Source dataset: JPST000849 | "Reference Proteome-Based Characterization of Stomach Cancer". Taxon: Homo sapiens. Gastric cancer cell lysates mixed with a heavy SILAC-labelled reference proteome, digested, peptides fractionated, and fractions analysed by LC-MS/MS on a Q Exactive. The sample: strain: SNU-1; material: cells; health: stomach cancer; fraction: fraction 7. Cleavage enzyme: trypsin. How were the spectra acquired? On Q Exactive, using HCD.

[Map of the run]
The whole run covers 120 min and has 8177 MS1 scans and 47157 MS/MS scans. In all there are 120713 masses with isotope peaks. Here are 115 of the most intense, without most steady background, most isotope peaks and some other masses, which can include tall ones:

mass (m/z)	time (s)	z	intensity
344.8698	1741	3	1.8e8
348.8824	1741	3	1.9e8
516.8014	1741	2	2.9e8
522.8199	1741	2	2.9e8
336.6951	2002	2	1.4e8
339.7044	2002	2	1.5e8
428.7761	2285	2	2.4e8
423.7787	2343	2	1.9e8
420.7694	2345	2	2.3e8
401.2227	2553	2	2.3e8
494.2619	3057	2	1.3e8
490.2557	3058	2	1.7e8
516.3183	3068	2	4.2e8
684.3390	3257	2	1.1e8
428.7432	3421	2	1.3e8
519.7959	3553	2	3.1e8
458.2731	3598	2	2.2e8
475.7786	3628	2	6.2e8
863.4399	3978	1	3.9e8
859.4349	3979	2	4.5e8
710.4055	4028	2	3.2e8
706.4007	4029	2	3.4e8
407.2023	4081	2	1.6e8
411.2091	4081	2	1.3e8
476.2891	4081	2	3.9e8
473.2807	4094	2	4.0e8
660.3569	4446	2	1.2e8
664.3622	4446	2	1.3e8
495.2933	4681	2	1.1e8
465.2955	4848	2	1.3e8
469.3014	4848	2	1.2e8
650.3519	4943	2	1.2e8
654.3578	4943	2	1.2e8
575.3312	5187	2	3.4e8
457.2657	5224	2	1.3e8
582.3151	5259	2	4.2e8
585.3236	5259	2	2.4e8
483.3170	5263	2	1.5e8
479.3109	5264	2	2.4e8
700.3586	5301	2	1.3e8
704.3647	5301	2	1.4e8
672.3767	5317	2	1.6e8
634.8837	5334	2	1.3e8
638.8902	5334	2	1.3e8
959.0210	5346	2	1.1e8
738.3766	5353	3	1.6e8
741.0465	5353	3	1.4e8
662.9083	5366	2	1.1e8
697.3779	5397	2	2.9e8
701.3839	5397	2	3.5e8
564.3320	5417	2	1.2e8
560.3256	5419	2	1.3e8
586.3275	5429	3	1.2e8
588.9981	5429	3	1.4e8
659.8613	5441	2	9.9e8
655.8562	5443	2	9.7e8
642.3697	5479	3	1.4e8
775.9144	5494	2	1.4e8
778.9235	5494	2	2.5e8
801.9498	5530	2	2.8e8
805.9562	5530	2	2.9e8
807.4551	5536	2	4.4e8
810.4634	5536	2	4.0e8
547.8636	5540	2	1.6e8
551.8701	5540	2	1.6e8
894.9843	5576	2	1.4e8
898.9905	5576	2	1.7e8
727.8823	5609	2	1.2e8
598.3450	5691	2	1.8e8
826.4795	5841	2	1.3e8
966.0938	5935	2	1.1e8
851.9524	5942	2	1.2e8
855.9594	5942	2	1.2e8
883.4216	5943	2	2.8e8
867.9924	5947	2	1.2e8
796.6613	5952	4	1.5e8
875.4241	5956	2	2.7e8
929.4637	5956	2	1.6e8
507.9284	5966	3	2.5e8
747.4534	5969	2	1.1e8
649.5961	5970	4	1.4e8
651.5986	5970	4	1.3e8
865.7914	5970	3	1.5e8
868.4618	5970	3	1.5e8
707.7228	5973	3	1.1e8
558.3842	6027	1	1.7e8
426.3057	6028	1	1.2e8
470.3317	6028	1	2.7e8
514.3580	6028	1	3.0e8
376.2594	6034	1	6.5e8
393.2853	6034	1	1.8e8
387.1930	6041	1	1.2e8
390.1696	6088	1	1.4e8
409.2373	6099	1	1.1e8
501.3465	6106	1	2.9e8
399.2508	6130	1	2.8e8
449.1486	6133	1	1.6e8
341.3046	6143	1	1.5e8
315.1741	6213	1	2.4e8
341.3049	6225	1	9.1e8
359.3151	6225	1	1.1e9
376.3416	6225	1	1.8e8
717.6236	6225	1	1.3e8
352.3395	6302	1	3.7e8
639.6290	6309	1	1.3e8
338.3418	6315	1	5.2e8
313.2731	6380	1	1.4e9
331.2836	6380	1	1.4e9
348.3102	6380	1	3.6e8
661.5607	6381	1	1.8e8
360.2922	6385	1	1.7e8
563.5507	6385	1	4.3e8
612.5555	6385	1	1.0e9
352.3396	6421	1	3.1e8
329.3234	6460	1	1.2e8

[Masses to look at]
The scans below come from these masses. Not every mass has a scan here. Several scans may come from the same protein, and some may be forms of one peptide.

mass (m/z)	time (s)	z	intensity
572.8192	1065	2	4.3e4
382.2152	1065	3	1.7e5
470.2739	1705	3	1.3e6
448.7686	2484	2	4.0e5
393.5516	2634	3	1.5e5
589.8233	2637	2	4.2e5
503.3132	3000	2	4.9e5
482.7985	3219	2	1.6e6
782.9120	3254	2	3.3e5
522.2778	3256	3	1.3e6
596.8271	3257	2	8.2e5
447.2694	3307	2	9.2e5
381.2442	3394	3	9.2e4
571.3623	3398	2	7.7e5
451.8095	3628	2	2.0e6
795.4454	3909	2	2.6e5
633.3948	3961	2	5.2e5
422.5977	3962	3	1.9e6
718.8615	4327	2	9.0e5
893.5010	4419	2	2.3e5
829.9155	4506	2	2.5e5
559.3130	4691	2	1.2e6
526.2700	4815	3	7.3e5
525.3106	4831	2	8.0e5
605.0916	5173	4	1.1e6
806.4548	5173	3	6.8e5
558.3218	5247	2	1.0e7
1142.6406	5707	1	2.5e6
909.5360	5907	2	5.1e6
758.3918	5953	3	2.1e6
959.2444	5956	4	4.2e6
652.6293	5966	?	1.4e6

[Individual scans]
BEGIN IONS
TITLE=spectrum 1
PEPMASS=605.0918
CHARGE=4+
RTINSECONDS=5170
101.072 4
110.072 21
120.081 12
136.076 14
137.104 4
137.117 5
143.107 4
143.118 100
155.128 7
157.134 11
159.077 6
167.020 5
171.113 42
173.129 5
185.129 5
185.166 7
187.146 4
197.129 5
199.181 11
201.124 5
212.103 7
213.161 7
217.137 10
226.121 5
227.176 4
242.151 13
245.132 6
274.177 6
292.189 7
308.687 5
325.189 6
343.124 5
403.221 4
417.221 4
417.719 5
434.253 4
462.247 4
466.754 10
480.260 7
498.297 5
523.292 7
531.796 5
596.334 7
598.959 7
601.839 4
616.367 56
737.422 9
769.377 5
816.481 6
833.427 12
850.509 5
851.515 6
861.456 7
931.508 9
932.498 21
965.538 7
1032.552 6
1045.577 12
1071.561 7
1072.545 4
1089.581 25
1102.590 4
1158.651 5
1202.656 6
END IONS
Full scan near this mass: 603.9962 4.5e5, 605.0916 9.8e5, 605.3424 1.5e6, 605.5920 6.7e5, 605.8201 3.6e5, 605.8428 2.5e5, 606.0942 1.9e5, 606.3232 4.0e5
Suggested sequence: GLAIQHPGTQVLIGTDSIPNLHK(+8), very strong
Identified fragments:
101.07: Q immonium
110.07: H immonium
137.12: y1-18
143.12: a2
155.13: y1
157.13: internal LA-28
159.08: internal GT
171.11: b2
173.13: internal SI-28
185.13: internal LA
185.17: internal VL-28
199.18: internal LI-28
201.12: internal SI
212.10: internal PN
213.16: internal VL
227.18: internal LI
242.15: b3
274.18: y2-18
292.19: y2
308.69: y5(2+)
325.19: internal IPN
462.25: internal PNLH
601.84: y11(2+)
616.37: y5
816.48: y7
931.51: y8
1032.55: y9
1071.56: y10-18
1072.55: y10-17
1089.58: y10
1102.59: b11
1202.66: y11

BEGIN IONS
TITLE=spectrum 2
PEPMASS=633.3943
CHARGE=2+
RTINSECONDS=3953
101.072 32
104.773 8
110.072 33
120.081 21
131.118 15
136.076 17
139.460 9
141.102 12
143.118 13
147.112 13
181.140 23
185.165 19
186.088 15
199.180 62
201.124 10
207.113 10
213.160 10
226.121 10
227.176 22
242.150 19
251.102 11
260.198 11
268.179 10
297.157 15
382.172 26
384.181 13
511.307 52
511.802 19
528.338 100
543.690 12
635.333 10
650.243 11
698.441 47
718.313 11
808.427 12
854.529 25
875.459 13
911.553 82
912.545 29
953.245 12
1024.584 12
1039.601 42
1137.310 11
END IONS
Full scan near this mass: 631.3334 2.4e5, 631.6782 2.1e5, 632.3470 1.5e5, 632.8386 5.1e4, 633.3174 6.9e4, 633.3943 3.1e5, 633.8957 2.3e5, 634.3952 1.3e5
Suggested sequence: ILQGGVGIPHIR(+6), very strong
Identified fragments:
101.07: Q immonium
110.07: H immonium
181.14: y1
186.09: internal QG
199.18: a2
227.18: b2
242.15: internal LQ
511.31: y4-17
511.80: y10-17(2+)
528.34: y4
698.44: y6
854.53: y8
911.55: y9
1039.60: y10

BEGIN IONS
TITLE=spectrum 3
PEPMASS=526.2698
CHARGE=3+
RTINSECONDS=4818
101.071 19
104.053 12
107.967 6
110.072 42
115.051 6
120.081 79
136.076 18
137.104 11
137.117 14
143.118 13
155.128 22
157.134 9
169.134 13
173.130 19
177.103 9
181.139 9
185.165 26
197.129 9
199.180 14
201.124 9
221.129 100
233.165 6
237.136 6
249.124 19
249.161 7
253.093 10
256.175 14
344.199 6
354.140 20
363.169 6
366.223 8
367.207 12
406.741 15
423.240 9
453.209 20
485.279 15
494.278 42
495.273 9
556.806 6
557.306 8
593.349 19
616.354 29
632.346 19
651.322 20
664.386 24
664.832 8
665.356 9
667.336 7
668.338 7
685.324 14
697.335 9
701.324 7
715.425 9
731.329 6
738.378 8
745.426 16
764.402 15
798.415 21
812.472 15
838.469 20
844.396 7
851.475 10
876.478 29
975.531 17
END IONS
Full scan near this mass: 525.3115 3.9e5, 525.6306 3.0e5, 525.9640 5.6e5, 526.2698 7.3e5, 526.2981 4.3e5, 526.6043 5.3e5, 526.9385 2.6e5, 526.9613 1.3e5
Suggested sequence: TFTDHVMLFTQTK(+8), very strong
Identified fragments:
101.07: Q immonium
104.05: M immonium
110.07: H immonium
120.08: F immonium
137.12: y1-18
155.13: y1
221.13: a2
237.14: internal HV
249.12: b2
253.09: internal DH
256.18: y2
344.20: internal VML
354.14: internal TDH
366.22: y3-18
367.21: y3-17
453.21: internal TDHV
485.28: y4
556.81: y9(2+)
557.31: y9(2+) isotope
632.35: y5
664.83: y11(2+)
701.32: b6
738.38: y12(2+)
745.43: y6
876.48: y7
975.53: y8

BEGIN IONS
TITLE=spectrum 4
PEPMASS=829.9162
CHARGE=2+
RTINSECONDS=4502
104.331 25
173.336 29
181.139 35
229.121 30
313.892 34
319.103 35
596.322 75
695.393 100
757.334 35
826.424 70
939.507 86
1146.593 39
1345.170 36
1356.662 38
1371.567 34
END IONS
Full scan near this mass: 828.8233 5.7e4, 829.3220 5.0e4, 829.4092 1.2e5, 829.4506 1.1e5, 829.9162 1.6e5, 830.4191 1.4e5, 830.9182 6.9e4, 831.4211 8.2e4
Suggested sequence: GTGSSSSGVLMVGPNFR(+6), strong
Identified fragments:
181.14: y1
596.32: y5
695.39: y6
826.42: y7
939.51: y8

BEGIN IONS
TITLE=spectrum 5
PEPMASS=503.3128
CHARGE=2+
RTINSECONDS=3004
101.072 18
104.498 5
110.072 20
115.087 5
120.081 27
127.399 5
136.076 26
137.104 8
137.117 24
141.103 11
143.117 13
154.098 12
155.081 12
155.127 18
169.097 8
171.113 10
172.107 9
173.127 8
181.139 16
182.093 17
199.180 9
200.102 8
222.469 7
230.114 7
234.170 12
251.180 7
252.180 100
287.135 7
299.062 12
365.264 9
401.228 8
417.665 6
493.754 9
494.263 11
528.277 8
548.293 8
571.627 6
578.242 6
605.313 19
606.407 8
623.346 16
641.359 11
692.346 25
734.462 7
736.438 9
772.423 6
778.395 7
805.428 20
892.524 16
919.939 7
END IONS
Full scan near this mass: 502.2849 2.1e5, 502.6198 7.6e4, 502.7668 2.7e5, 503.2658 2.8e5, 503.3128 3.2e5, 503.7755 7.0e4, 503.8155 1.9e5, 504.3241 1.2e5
Suggested sequence: LGTQQLIPK(+8), very strong
Identified fragments:
101.07: Q immonium
137.12: y1-18
143.12: a2
155.13: y1
171.11: b2
234.17: y2-18
252.18: y2
287.14: internal GTQ
365.26: y3
528.28: b5
606.41: y5
623.35: b6-18
641.36: b6
734.46: y6
736.44: b7-18

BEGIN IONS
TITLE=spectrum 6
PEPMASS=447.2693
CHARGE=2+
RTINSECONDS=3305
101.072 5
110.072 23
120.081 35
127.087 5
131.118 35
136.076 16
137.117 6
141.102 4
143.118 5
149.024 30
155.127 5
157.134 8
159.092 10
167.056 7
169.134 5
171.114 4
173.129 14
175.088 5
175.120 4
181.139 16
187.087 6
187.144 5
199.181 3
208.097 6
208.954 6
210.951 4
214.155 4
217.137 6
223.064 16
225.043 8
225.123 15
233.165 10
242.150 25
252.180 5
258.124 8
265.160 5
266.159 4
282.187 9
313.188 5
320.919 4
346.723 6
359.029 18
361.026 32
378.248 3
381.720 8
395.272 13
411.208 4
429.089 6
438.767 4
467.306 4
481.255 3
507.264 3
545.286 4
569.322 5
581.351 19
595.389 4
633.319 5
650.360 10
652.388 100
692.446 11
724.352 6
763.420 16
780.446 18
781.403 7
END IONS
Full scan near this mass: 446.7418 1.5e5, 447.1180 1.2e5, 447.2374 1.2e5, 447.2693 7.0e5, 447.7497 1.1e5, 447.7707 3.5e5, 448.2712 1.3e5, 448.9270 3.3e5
Suggested sequence: LQAWLTR(+6), very strong
Identified fragments:
101.07: Q immonium
159.09: W immonium
181.14: y1
214.16: a2
225.12: b2-17
242.15: b2
265.16: y2-17
282.19: y2
313.19: b3
378.25: y3-17
381.72: y6-18(2+)
395.27: y3
481.26: b4-18
581.35: y4
652.39: y5
763.42: y6-17
780.45: y6

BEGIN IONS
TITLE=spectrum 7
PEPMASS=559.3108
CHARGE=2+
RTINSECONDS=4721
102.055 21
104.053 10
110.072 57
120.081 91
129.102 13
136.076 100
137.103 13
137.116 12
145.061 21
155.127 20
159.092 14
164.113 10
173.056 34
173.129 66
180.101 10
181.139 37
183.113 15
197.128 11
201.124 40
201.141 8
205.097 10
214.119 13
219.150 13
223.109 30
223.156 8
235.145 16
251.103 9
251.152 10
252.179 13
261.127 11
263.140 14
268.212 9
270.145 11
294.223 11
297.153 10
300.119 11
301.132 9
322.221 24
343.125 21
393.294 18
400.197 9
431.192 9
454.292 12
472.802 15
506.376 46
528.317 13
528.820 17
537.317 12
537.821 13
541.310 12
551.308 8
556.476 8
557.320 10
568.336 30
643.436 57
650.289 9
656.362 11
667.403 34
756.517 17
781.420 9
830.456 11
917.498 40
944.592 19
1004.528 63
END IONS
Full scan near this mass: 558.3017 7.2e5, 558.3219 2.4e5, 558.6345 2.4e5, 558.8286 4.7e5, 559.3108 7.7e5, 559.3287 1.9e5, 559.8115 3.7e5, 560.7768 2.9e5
Suggested sequence: ISSYVNWIK(+8), very strong
Identified fragments:
136.08: Y immonium
137.12: y1-18
155.13: y1
159.09: W immonium
173.13: a2
183.11: b2-18
201.12: b2
268.21: y2
270.15: b3-18
400.20: internal VNW
454.29: y3
551.31: y4-17
568.34: y4
667.40: y5
917.50: y7
1004.53: y8

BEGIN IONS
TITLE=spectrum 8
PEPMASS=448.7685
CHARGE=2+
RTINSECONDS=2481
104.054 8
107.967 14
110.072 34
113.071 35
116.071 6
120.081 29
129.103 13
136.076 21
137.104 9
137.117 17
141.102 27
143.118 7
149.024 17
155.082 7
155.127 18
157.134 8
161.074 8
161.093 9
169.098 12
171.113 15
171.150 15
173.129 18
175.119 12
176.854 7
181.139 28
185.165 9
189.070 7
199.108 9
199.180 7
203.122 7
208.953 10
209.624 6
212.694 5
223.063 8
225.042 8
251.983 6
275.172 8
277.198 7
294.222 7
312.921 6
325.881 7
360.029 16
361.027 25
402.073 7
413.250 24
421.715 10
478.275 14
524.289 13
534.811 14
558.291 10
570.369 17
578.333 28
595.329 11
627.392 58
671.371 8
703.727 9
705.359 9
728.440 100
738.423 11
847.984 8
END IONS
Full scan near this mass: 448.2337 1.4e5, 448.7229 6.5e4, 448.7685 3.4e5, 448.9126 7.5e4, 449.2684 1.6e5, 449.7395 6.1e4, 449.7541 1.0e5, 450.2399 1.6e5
Suggested sequence: APTGYIIR(+6), very strong
Identified fragments:
136.08: Y immonium
141.10: a2
169.10: b2
181.14: y1
277.20: y2-17
294.22: y2
413.25: y7(2+)
570.37: y4
627.39: y5
728.44: y6

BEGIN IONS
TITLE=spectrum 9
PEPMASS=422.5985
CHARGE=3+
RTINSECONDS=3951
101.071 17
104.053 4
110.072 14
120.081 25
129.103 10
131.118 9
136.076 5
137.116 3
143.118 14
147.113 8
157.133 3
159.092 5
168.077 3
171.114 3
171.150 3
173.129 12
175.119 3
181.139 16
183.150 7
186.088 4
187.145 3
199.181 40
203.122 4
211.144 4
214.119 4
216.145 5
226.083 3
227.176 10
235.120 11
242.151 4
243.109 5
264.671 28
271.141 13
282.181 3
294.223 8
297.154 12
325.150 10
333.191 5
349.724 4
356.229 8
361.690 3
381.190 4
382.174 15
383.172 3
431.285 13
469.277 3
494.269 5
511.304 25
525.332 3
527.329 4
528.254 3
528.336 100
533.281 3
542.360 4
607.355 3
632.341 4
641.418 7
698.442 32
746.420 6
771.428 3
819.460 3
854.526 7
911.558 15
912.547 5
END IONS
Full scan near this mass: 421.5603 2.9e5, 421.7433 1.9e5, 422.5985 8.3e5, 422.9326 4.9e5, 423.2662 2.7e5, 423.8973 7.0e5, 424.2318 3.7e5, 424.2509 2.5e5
Same neutral mass as scan 2, in a different charge state and at about the same time. Shared peaks include scan 2's b2, y1, y4, y6, y8 and y9.
Suggested sequence: ILQGGVGIPHIR(+6), very strong
Identified fragments:
101.07: Q immonium
110.07: H immonium
143.12: internal GI-28
171.11: internal GI
181.14: y1
183.15: internal IP-28
186.09: internal QG
199.18: a2
211.14: internal IP
214.12: internal GGV
216.15: y3(2+)
227.18: b2
235.12: internal PH
242.15: internal LQ
243.11: internal QGG
264.67: y4(2+)
271.14: internal GGVG
294.22: y2
349.72: y6(2+)
431.29: y3
469.28: b5
511.30: y4-17
528.34: y4
607.36: b7-18
641.42: y5
698.44: y6
854.53: y8
911.56: y9

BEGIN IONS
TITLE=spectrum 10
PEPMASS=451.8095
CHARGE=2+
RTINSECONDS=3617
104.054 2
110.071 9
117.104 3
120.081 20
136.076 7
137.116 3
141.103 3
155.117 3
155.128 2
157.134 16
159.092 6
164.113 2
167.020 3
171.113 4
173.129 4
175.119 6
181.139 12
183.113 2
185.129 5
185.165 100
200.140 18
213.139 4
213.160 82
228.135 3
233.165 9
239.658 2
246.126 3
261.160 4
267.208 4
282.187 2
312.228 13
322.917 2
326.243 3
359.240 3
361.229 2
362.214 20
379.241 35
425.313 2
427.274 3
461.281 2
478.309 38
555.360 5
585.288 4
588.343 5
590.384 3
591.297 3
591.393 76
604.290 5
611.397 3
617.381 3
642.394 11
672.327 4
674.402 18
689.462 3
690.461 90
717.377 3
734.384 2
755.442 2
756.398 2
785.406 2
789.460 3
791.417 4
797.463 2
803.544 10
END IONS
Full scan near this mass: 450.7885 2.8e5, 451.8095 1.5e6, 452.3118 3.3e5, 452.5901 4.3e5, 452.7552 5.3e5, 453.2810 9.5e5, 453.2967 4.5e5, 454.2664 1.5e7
Suggested sequence: VLVLVPTR(+6), very strong
Identified fragments:
164.11: y1-17
181.14: y1
185.17: a2
213.16: b2
239.66: y4(2+)
282.19: y2
312.23: b3
326.24: internal LVL
361.23: y3-18
362.21: y3-17
379.24: y3
425.31: b4
461.28: y4-17
478.31: y4
591.39: y5
690.46: y6
803.54: y7

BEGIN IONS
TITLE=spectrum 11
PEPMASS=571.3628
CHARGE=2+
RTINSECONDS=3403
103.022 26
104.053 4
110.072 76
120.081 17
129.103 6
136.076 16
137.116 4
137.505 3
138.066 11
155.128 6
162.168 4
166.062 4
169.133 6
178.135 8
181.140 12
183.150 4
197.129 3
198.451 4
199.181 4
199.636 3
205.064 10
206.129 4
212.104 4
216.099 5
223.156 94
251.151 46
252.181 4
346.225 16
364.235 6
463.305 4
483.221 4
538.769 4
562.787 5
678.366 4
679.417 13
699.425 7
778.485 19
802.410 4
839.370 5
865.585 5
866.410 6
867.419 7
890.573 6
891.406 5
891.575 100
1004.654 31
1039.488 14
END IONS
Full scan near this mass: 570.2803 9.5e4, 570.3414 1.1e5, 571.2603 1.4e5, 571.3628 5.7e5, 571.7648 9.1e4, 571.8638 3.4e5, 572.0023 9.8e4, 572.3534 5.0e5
Suggested sequence: HILVSQGLIR(+6), very strong
Identified fragments:
110.07: H immonium
181.14: y1
216.10: internal SQ
223.16: a2
251.15: b2
346.23: b3-18
364.24: b3
463.31: b4
679.42: y6
778.49: y7
891.58: y8
1004.65: y9

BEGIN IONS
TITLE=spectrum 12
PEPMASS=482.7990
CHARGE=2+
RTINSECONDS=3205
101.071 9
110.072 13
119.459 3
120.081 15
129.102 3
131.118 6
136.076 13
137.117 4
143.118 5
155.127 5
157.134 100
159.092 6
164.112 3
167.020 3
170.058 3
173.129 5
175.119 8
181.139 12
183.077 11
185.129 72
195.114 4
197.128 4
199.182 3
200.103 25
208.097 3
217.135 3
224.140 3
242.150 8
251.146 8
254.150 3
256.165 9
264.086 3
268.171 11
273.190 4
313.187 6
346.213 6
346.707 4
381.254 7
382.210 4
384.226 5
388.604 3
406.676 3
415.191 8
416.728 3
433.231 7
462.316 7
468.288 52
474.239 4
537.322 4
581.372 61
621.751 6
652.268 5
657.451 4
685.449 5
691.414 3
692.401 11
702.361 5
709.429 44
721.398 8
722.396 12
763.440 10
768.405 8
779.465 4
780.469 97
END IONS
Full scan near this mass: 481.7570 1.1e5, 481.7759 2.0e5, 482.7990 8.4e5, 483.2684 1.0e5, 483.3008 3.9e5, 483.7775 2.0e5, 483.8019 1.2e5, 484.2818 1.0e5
Suggested sequence: ALAQLSLSR(+6), very strong
Identified fragments:
101.07: Q immonium
157.13: a2
164.11: y1-17
181.14: y1
185.13: b2
200.10: internal AQ
242.15: internal QL
251.15: y2-17
256.17: b3
268.17: y2
313.19: internal LAQ
346.21: y6-18(2+)
346.71: y6-17(2+)
381.25: y3
384.23: b4
468.29: y4
581.37: y5
691.41: y6-18
692.40: y6-17
709.43: y6
763.44: y7-17
780.47: y7

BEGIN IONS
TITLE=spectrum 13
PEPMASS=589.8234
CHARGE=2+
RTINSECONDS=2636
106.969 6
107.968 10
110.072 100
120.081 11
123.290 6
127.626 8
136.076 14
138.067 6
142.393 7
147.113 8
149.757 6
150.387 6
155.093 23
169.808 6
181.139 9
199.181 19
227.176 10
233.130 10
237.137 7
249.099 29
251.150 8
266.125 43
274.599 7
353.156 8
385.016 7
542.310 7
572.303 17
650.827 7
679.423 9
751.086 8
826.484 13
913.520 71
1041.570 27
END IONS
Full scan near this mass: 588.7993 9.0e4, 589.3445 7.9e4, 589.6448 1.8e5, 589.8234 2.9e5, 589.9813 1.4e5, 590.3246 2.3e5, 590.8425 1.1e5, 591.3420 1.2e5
Suggested sequence: HQSFGAAVLSR(+6), very strong
Identified fragments:
110.07: H immonium
120.08: F immonium
181.14: y1
249.10: b2-17
266.13: b2
353.16: b3
679.42: y7
826.48: y8
913.52: y9
1041.57: y10

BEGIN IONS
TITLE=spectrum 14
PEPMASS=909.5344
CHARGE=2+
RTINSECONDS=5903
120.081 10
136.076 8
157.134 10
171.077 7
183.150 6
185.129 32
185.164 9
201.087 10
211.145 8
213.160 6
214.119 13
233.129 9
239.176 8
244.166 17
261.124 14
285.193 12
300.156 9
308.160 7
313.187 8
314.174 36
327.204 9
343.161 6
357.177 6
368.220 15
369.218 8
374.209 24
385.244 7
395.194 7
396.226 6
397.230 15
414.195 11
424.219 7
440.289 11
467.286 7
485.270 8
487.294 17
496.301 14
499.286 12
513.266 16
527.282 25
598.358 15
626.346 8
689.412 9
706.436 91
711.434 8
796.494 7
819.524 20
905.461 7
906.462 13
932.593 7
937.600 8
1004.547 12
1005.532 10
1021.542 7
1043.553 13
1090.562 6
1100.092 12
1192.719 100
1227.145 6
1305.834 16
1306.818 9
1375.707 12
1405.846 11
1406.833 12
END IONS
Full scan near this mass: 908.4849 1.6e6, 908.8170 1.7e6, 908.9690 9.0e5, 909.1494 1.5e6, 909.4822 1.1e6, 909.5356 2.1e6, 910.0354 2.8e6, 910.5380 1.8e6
Suggested sequence: IAEVGGVPYLLPLVNQK(+8), very strong
Identified fragments:
136.08: Y immonium
157.13: a2
183.15: internal LP-28
185.13: b2
185.16: internal LV-28
201.09: internal AE
211.15: internal LP
213.16: internal LV
214.12: internal VN
233.13: internal PY-28
261.12: internal PY
300.16: internal AEV
313.19: internal VGGV
314.17: b3
327.20: internal LVN
343.16: internal EVGG
357.18: internal AEVG
374.21: internal PYL
397.23: y3
487.29: internal PYLL
496.30: y4
499.29: a6
527.28: b6
598.36: a7
626.35: b7
689.41: y6-17
706.44: y6
819.52: y7
932.59: y8
1192.72: y10
1405.85: y13

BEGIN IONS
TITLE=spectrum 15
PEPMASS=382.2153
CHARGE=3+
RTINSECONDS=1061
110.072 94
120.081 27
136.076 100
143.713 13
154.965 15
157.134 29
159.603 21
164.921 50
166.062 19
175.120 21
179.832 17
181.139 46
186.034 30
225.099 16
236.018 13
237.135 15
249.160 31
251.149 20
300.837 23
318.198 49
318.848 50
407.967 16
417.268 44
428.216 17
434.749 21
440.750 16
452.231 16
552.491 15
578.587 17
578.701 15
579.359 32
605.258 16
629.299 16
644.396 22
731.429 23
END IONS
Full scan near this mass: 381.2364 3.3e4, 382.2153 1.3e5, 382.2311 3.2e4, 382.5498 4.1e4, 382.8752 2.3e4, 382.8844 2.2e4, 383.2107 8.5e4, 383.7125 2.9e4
Suggested sequence: YIHSAGVVHR(+6), very strong
Identified fragments:
110.07: H immonium
136.08: Y immonium
159.60: y2(2+)
181.14: y1
225.10: internal HS
237.14: internal VH
249.16: a2
318.20: y2
417.27: y3
434.75: y8(2+)
644.40: y6
731.43: y7

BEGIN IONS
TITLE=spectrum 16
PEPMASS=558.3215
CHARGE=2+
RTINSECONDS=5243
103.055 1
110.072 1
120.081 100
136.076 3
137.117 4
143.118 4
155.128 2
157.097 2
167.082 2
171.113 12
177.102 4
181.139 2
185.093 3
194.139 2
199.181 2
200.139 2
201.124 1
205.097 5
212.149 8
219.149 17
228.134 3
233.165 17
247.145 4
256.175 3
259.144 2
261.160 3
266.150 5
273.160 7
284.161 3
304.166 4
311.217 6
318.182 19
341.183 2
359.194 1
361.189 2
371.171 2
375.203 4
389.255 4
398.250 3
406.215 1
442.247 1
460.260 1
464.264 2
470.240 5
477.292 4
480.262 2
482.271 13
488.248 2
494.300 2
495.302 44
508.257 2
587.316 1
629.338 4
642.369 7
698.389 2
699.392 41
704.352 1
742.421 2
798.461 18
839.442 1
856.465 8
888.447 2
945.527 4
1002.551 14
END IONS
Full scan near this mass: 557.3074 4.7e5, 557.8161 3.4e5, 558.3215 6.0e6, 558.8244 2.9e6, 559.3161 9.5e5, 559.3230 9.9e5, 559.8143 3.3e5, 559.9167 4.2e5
Suggested sequence: IGFVGFPSVGK(+8), very strong
Identified fragments:
120.08: F immonium
137.12: y1-18
143.12: a2
155.13: y1
157.10: internal VG
167.08: internal PS-18
171.11: b2
177.10: internal GF-28
185.09: internal PS
194.14: y2-18
205.10: internal GF
212.15: y2
219.15: internal FV-28
247.15: internal FV
266.15: internal PSV-18
284.16: internal PSV
304.17: internal GFV
311.22: y3
318.18: b3
341.18: internal PSVG
361.19: internal GFVG
398.25: y4
464.26: y9-18(2+)
477.29: y5-18
495.30: y5
642.37: y6
699.39: y7
798.46: y8
945.53: y9
1002.55: y10

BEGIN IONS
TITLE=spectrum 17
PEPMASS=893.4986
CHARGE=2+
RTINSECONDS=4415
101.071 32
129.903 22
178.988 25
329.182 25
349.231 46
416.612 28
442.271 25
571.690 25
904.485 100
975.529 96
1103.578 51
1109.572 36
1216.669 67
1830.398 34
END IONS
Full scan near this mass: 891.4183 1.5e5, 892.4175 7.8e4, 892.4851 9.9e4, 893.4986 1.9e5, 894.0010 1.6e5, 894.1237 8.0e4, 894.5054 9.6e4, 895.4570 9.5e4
Suggested sequence: SLQLQLQAPSGNTVPAR(+6), strong
Identified fragments:
101.07: Q immonium
329.18: b3
349.23: y3
442.27: b4
904.49: y9
975.53: y10
1103.58: y11
1216.67: y12

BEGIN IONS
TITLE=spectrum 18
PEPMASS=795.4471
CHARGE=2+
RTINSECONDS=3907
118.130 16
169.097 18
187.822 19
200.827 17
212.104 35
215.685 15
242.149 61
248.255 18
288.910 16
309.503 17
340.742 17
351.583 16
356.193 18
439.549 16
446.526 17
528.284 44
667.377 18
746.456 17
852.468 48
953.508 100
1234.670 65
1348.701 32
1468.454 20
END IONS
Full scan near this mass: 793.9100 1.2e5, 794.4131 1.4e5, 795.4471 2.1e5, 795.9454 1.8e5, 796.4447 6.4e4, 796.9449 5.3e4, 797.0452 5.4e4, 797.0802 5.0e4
Suggested sequence: LQNPAITGPAVPYSR(+6), moderate
Identified fragments:
169.10: internal PA
212.10: internal NP
242.15: b2
356.19: b3
528.28: y4
852.47: y8
953.51: y9
1234.67: y12

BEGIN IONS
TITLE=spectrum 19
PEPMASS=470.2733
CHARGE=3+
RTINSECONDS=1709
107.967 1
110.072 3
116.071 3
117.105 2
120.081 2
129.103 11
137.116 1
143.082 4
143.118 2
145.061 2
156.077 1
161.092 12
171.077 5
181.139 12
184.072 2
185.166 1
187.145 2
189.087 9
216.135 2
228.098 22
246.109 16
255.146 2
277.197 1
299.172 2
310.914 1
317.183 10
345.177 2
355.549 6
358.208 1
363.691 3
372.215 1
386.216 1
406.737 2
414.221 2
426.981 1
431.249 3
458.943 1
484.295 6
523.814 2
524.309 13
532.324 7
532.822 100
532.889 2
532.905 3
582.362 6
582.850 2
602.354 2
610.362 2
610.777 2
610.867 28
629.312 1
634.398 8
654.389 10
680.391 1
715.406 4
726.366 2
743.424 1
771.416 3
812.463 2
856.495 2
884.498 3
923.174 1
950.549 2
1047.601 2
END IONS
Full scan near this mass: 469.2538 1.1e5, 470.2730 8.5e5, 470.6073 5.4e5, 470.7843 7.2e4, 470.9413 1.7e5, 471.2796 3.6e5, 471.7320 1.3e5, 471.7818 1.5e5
Suggested sequence: TSGVPGNR(+6)PGSVIR(+6), very strong
Identified fragments:
145.06: internal SG
161.09: a2
171.08: b2-18
181.14: y1
189.09: b2
228.10: b3-18
246.11: b3
277.20: y2-17
317.18: a4
345.18: b4
431.25: internal PGNR(+6)
484.30: y9(2+)
523.81: y10-18(2+)
524.31: y10-17(2+)
532.82: y10(2+)
582.36: y11(2+)
602.35: y12-17(2+)
610.87: y12(2+)
634.40: y6
654.39: y13(2+)
950.55: y9-17

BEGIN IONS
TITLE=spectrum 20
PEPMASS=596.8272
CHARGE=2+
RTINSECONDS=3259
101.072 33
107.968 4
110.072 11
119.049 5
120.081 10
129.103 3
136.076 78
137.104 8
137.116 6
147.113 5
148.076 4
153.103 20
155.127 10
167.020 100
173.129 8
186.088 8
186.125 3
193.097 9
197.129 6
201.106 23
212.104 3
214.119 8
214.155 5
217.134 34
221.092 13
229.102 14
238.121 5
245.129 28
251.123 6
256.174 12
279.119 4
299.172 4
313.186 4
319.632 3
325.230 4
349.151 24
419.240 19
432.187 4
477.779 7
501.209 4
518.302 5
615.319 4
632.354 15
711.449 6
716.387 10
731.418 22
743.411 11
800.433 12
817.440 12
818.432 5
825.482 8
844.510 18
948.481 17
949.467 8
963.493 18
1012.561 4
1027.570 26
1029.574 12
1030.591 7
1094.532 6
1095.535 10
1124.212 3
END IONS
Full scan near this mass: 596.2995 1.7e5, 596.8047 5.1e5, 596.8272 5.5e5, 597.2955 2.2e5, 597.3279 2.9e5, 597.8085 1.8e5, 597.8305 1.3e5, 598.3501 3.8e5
Suggested sequence: YGQLVNVYTK(+8), very strong
Identified fragments:
101.07: Q immonium
136.08: Y immonium
137.12: y1-18
155.13: y1
193.10: a2
221.09: b2
256.17: y2
299.17: internal GQL
313.19: internal VNV
349.15: b3
419.24: y3
477.78: y8-18(2+)
518.30: y4
615.32: y5-17
632.35: y5
731.42: y6
844.51: y7
1012.56: y9-17
1029.57: y9

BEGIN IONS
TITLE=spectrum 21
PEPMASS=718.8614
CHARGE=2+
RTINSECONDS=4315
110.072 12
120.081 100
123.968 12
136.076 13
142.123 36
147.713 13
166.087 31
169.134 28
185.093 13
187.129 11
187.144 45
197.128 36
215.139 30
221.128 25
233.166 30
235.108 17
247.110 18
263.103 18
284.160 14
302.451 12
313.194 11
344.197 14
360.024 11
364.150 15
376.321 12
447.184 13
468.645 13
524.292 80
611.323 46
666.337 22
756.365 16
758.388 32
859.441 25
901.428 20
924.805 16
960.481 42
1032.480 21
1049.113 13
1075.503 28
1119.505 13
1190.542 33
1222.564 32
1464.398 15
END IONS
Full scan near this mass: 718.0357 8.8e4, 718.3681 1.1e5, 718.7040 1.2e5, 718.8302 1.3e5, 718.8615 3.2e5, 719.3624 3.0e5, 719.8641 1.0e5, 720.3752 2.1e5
Suggested sequence: LTFDTTFSPNTGK(+8), very strong
Identified fragments:
120.08: F immonium
185.09: internal SP
187.14: a2
197.13: b2-18
215.14: b2
235.11: internal FS
263.10: internal FD
313.19: y3
344.20: b3-18
364.15: internal TFD
524.29: y5
611.32: y6
758.39: y7
859.44: y8
960.48: y9
1075.50: y10
1222.56: y11

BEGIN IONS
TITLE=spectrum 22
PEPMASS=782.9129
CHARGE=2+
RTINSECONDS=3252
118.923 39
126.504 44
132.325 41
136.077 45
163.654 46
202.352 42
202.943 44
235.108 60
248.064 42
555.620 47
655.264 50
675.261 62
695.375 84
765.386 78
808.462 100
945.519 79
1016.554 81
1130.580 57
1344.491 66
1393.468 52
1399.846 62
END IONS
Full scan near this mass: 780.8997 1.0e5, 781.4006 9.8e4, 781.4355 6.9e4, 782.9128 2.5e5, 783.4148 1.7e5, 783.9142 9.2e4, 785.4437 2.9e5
Suggested sequence: YASINAHLGIEQSR(+6), strong
Identified fragments:
136.08: Y immonium
235.11: b2
695.38: y6
808.46: y7
945.52: y8
1016.55: y9
1130.58: y10

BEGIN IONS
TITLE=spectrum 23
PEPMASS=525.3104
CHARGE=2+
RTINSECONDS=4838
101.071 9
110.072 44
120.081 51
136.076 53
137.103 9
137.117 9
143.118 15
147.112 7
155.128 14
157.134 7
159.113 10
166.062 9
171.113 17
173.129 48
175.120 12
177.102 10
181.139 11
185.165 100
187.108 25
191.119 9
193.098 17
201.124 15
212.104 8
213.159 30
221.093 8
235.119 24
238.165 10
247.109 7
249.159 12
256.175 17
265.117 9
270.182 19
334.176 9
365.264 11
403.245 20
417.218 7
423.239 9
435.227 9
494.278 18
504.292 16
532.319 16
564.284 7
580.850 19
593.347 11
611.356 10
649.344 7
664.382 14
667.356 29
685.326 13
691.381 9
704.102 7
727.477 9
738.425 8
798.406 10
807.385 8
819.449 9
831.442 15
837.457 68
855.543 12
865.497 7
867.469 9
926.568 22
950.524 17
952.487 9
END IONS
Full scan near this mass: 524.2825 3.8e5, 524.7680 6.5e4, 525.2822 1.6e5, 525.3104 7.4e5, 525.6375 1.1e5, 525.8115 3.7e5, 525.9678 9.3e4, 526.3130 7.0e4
Suggested sequence: VLGIYTFTK(+8), very strong
Identified fragments:
120.08: F immonium
136.08: Y immonium
137.12: y1-18
143.12: internal LG-28
155.13: y1
171.11: internal LG
185.17: a2
213.16: b2
238.17: y2-18
247.11: internal YT-18
256.18: y2
265.12: internal YT
270.18: b3
334.18: internal GIY
403.25: y3
435.23: internal GIYT
504.29: y4
649.34: y5-18
667.36: y5
819.45: y7-18
837.46: y7

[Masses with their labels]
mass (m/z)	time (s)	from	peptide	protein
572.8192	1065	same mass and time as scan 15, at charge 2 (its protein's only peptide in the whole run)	YIHSAGVVHR(+6)	MAPK13 (rests on one peptide)
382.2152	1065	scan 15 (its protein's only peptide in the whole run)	YIHSAGVVHR(+6)	MAPK13 (rests on one peptide)
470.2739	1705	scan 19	TSGVPGNR(+6)PGSVIR(+6)	SPAG9
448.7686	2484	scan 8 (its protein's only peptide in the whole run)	APTGYIIR(+6)	ZNF185 (rests on one peptide)
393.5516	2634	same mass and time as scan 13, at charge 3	HQSFGAAVLSR(+6)	ARHGEF16
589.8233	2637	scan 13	HQSFGAAVLSR(+6)	ARHGEF16
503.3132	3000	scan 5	LGTQQLIPK(+8)	ARHGEF16
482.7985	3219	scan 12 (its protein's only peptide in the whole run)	ALAQLSLSR(+6)	NAPRT (rests on one peptide)
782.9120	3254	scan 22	YASINAHLGIEQSR(+6)	CSNK1A1 (or a close relative)
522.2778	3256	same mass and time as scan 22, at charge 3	YASINAHLGIEQSR(+6)	CSNK1A1 (or a close relative)
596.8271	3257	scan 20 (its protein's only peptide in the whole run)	YGQLVNVYTK(+8)	HIP1R (rests on one peptide)
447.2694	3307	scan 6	LQAWLTR(+6)	UBR4
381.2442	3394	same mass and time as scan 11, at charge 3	HILVSQGLIR(+6)	UBR4
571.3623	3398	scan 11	HILVSQGLIR(+6)	UBR4
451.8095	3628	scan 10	VLVLVPTR(+6)	DDX27
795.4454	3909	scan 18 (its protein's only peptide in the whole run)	LQNPAITGPAVPYSR(+6) (uncertain)	NEDD4L, if the peptide is right (rests on one peptide)
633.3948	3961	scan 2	ILQGGVGIPHIR(+6)	CSNK1A1
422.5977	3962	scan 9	ILQGGVGIPHIR(+6)	CSNK1A1
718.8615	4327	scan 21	LTFDTTFSPNTGK(+8)	VDAC2
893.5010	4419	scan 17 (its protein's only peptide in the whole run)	SLQLQLQAPSGNTVPAR(+6)	AP1G2 (rests on one peptide)
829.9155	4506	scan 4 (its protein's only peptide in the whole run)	GTGSSSSGVLMVGPNFR(+6)	CSNK1G3 (rests on one peptide)
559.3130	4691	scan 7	ISSYVNWIK(+8)	UBR4
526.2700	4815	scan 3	TFTDHVMLFTQTK(+8)	DDX27
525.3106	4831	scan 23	VLGIYTFTK(+8)	UBR4
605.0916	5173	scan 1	GLAIQHPGTQVLIGTDSIPNLHK(+8)	UBR4
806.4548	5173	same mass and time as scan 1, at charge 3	GLAIQHPGTQVLIGTDSIPNLHK(+8)	UBR4
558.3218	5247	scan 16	IGFVGFPSVGK(+8)	DRG1
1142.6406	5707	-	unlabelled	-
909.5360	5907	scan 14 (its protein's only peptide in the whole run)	IAEVGGVPYLLPLVNQK(+8)	C11orf54 (rests on one peptide)
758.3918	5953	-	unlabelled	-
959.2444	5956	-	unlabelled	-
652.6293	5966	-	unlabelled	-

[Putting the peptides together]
- Scans 1, 6, 7, 11 and 23: 5 peptides of E3 ubiquitin-protein ligase UBR4 (UBR4, Q5T4S7). These scans cover residues 1047-1055, 1464-1470, 3898-3907, 4728-4750 and 4852-4860 of its 5183 residues.
- Scans 2, 9 and 22: 2 peptides of Casein kinase I isoform alpha (CSNK1A1, P48729). These scans cover residues 66-77 and 187-200 of its 337 residues. 1 of the peptides could also come from a close relative.
- Scans 3 and 10: 2 peptides of Probable ATP-dependent RNA helicase DDX27 (DDX27, Q96GQ7). These scans cover residues 261-268 and 430-442 of its 765 residues.
- Scans 5 and 13: 2 peptides of Rho guanine nucleotide exchange factor 16 (ARHGEF16, Q5VV41). These scans cover residues 83-91 and 105-115 of its 709 residues.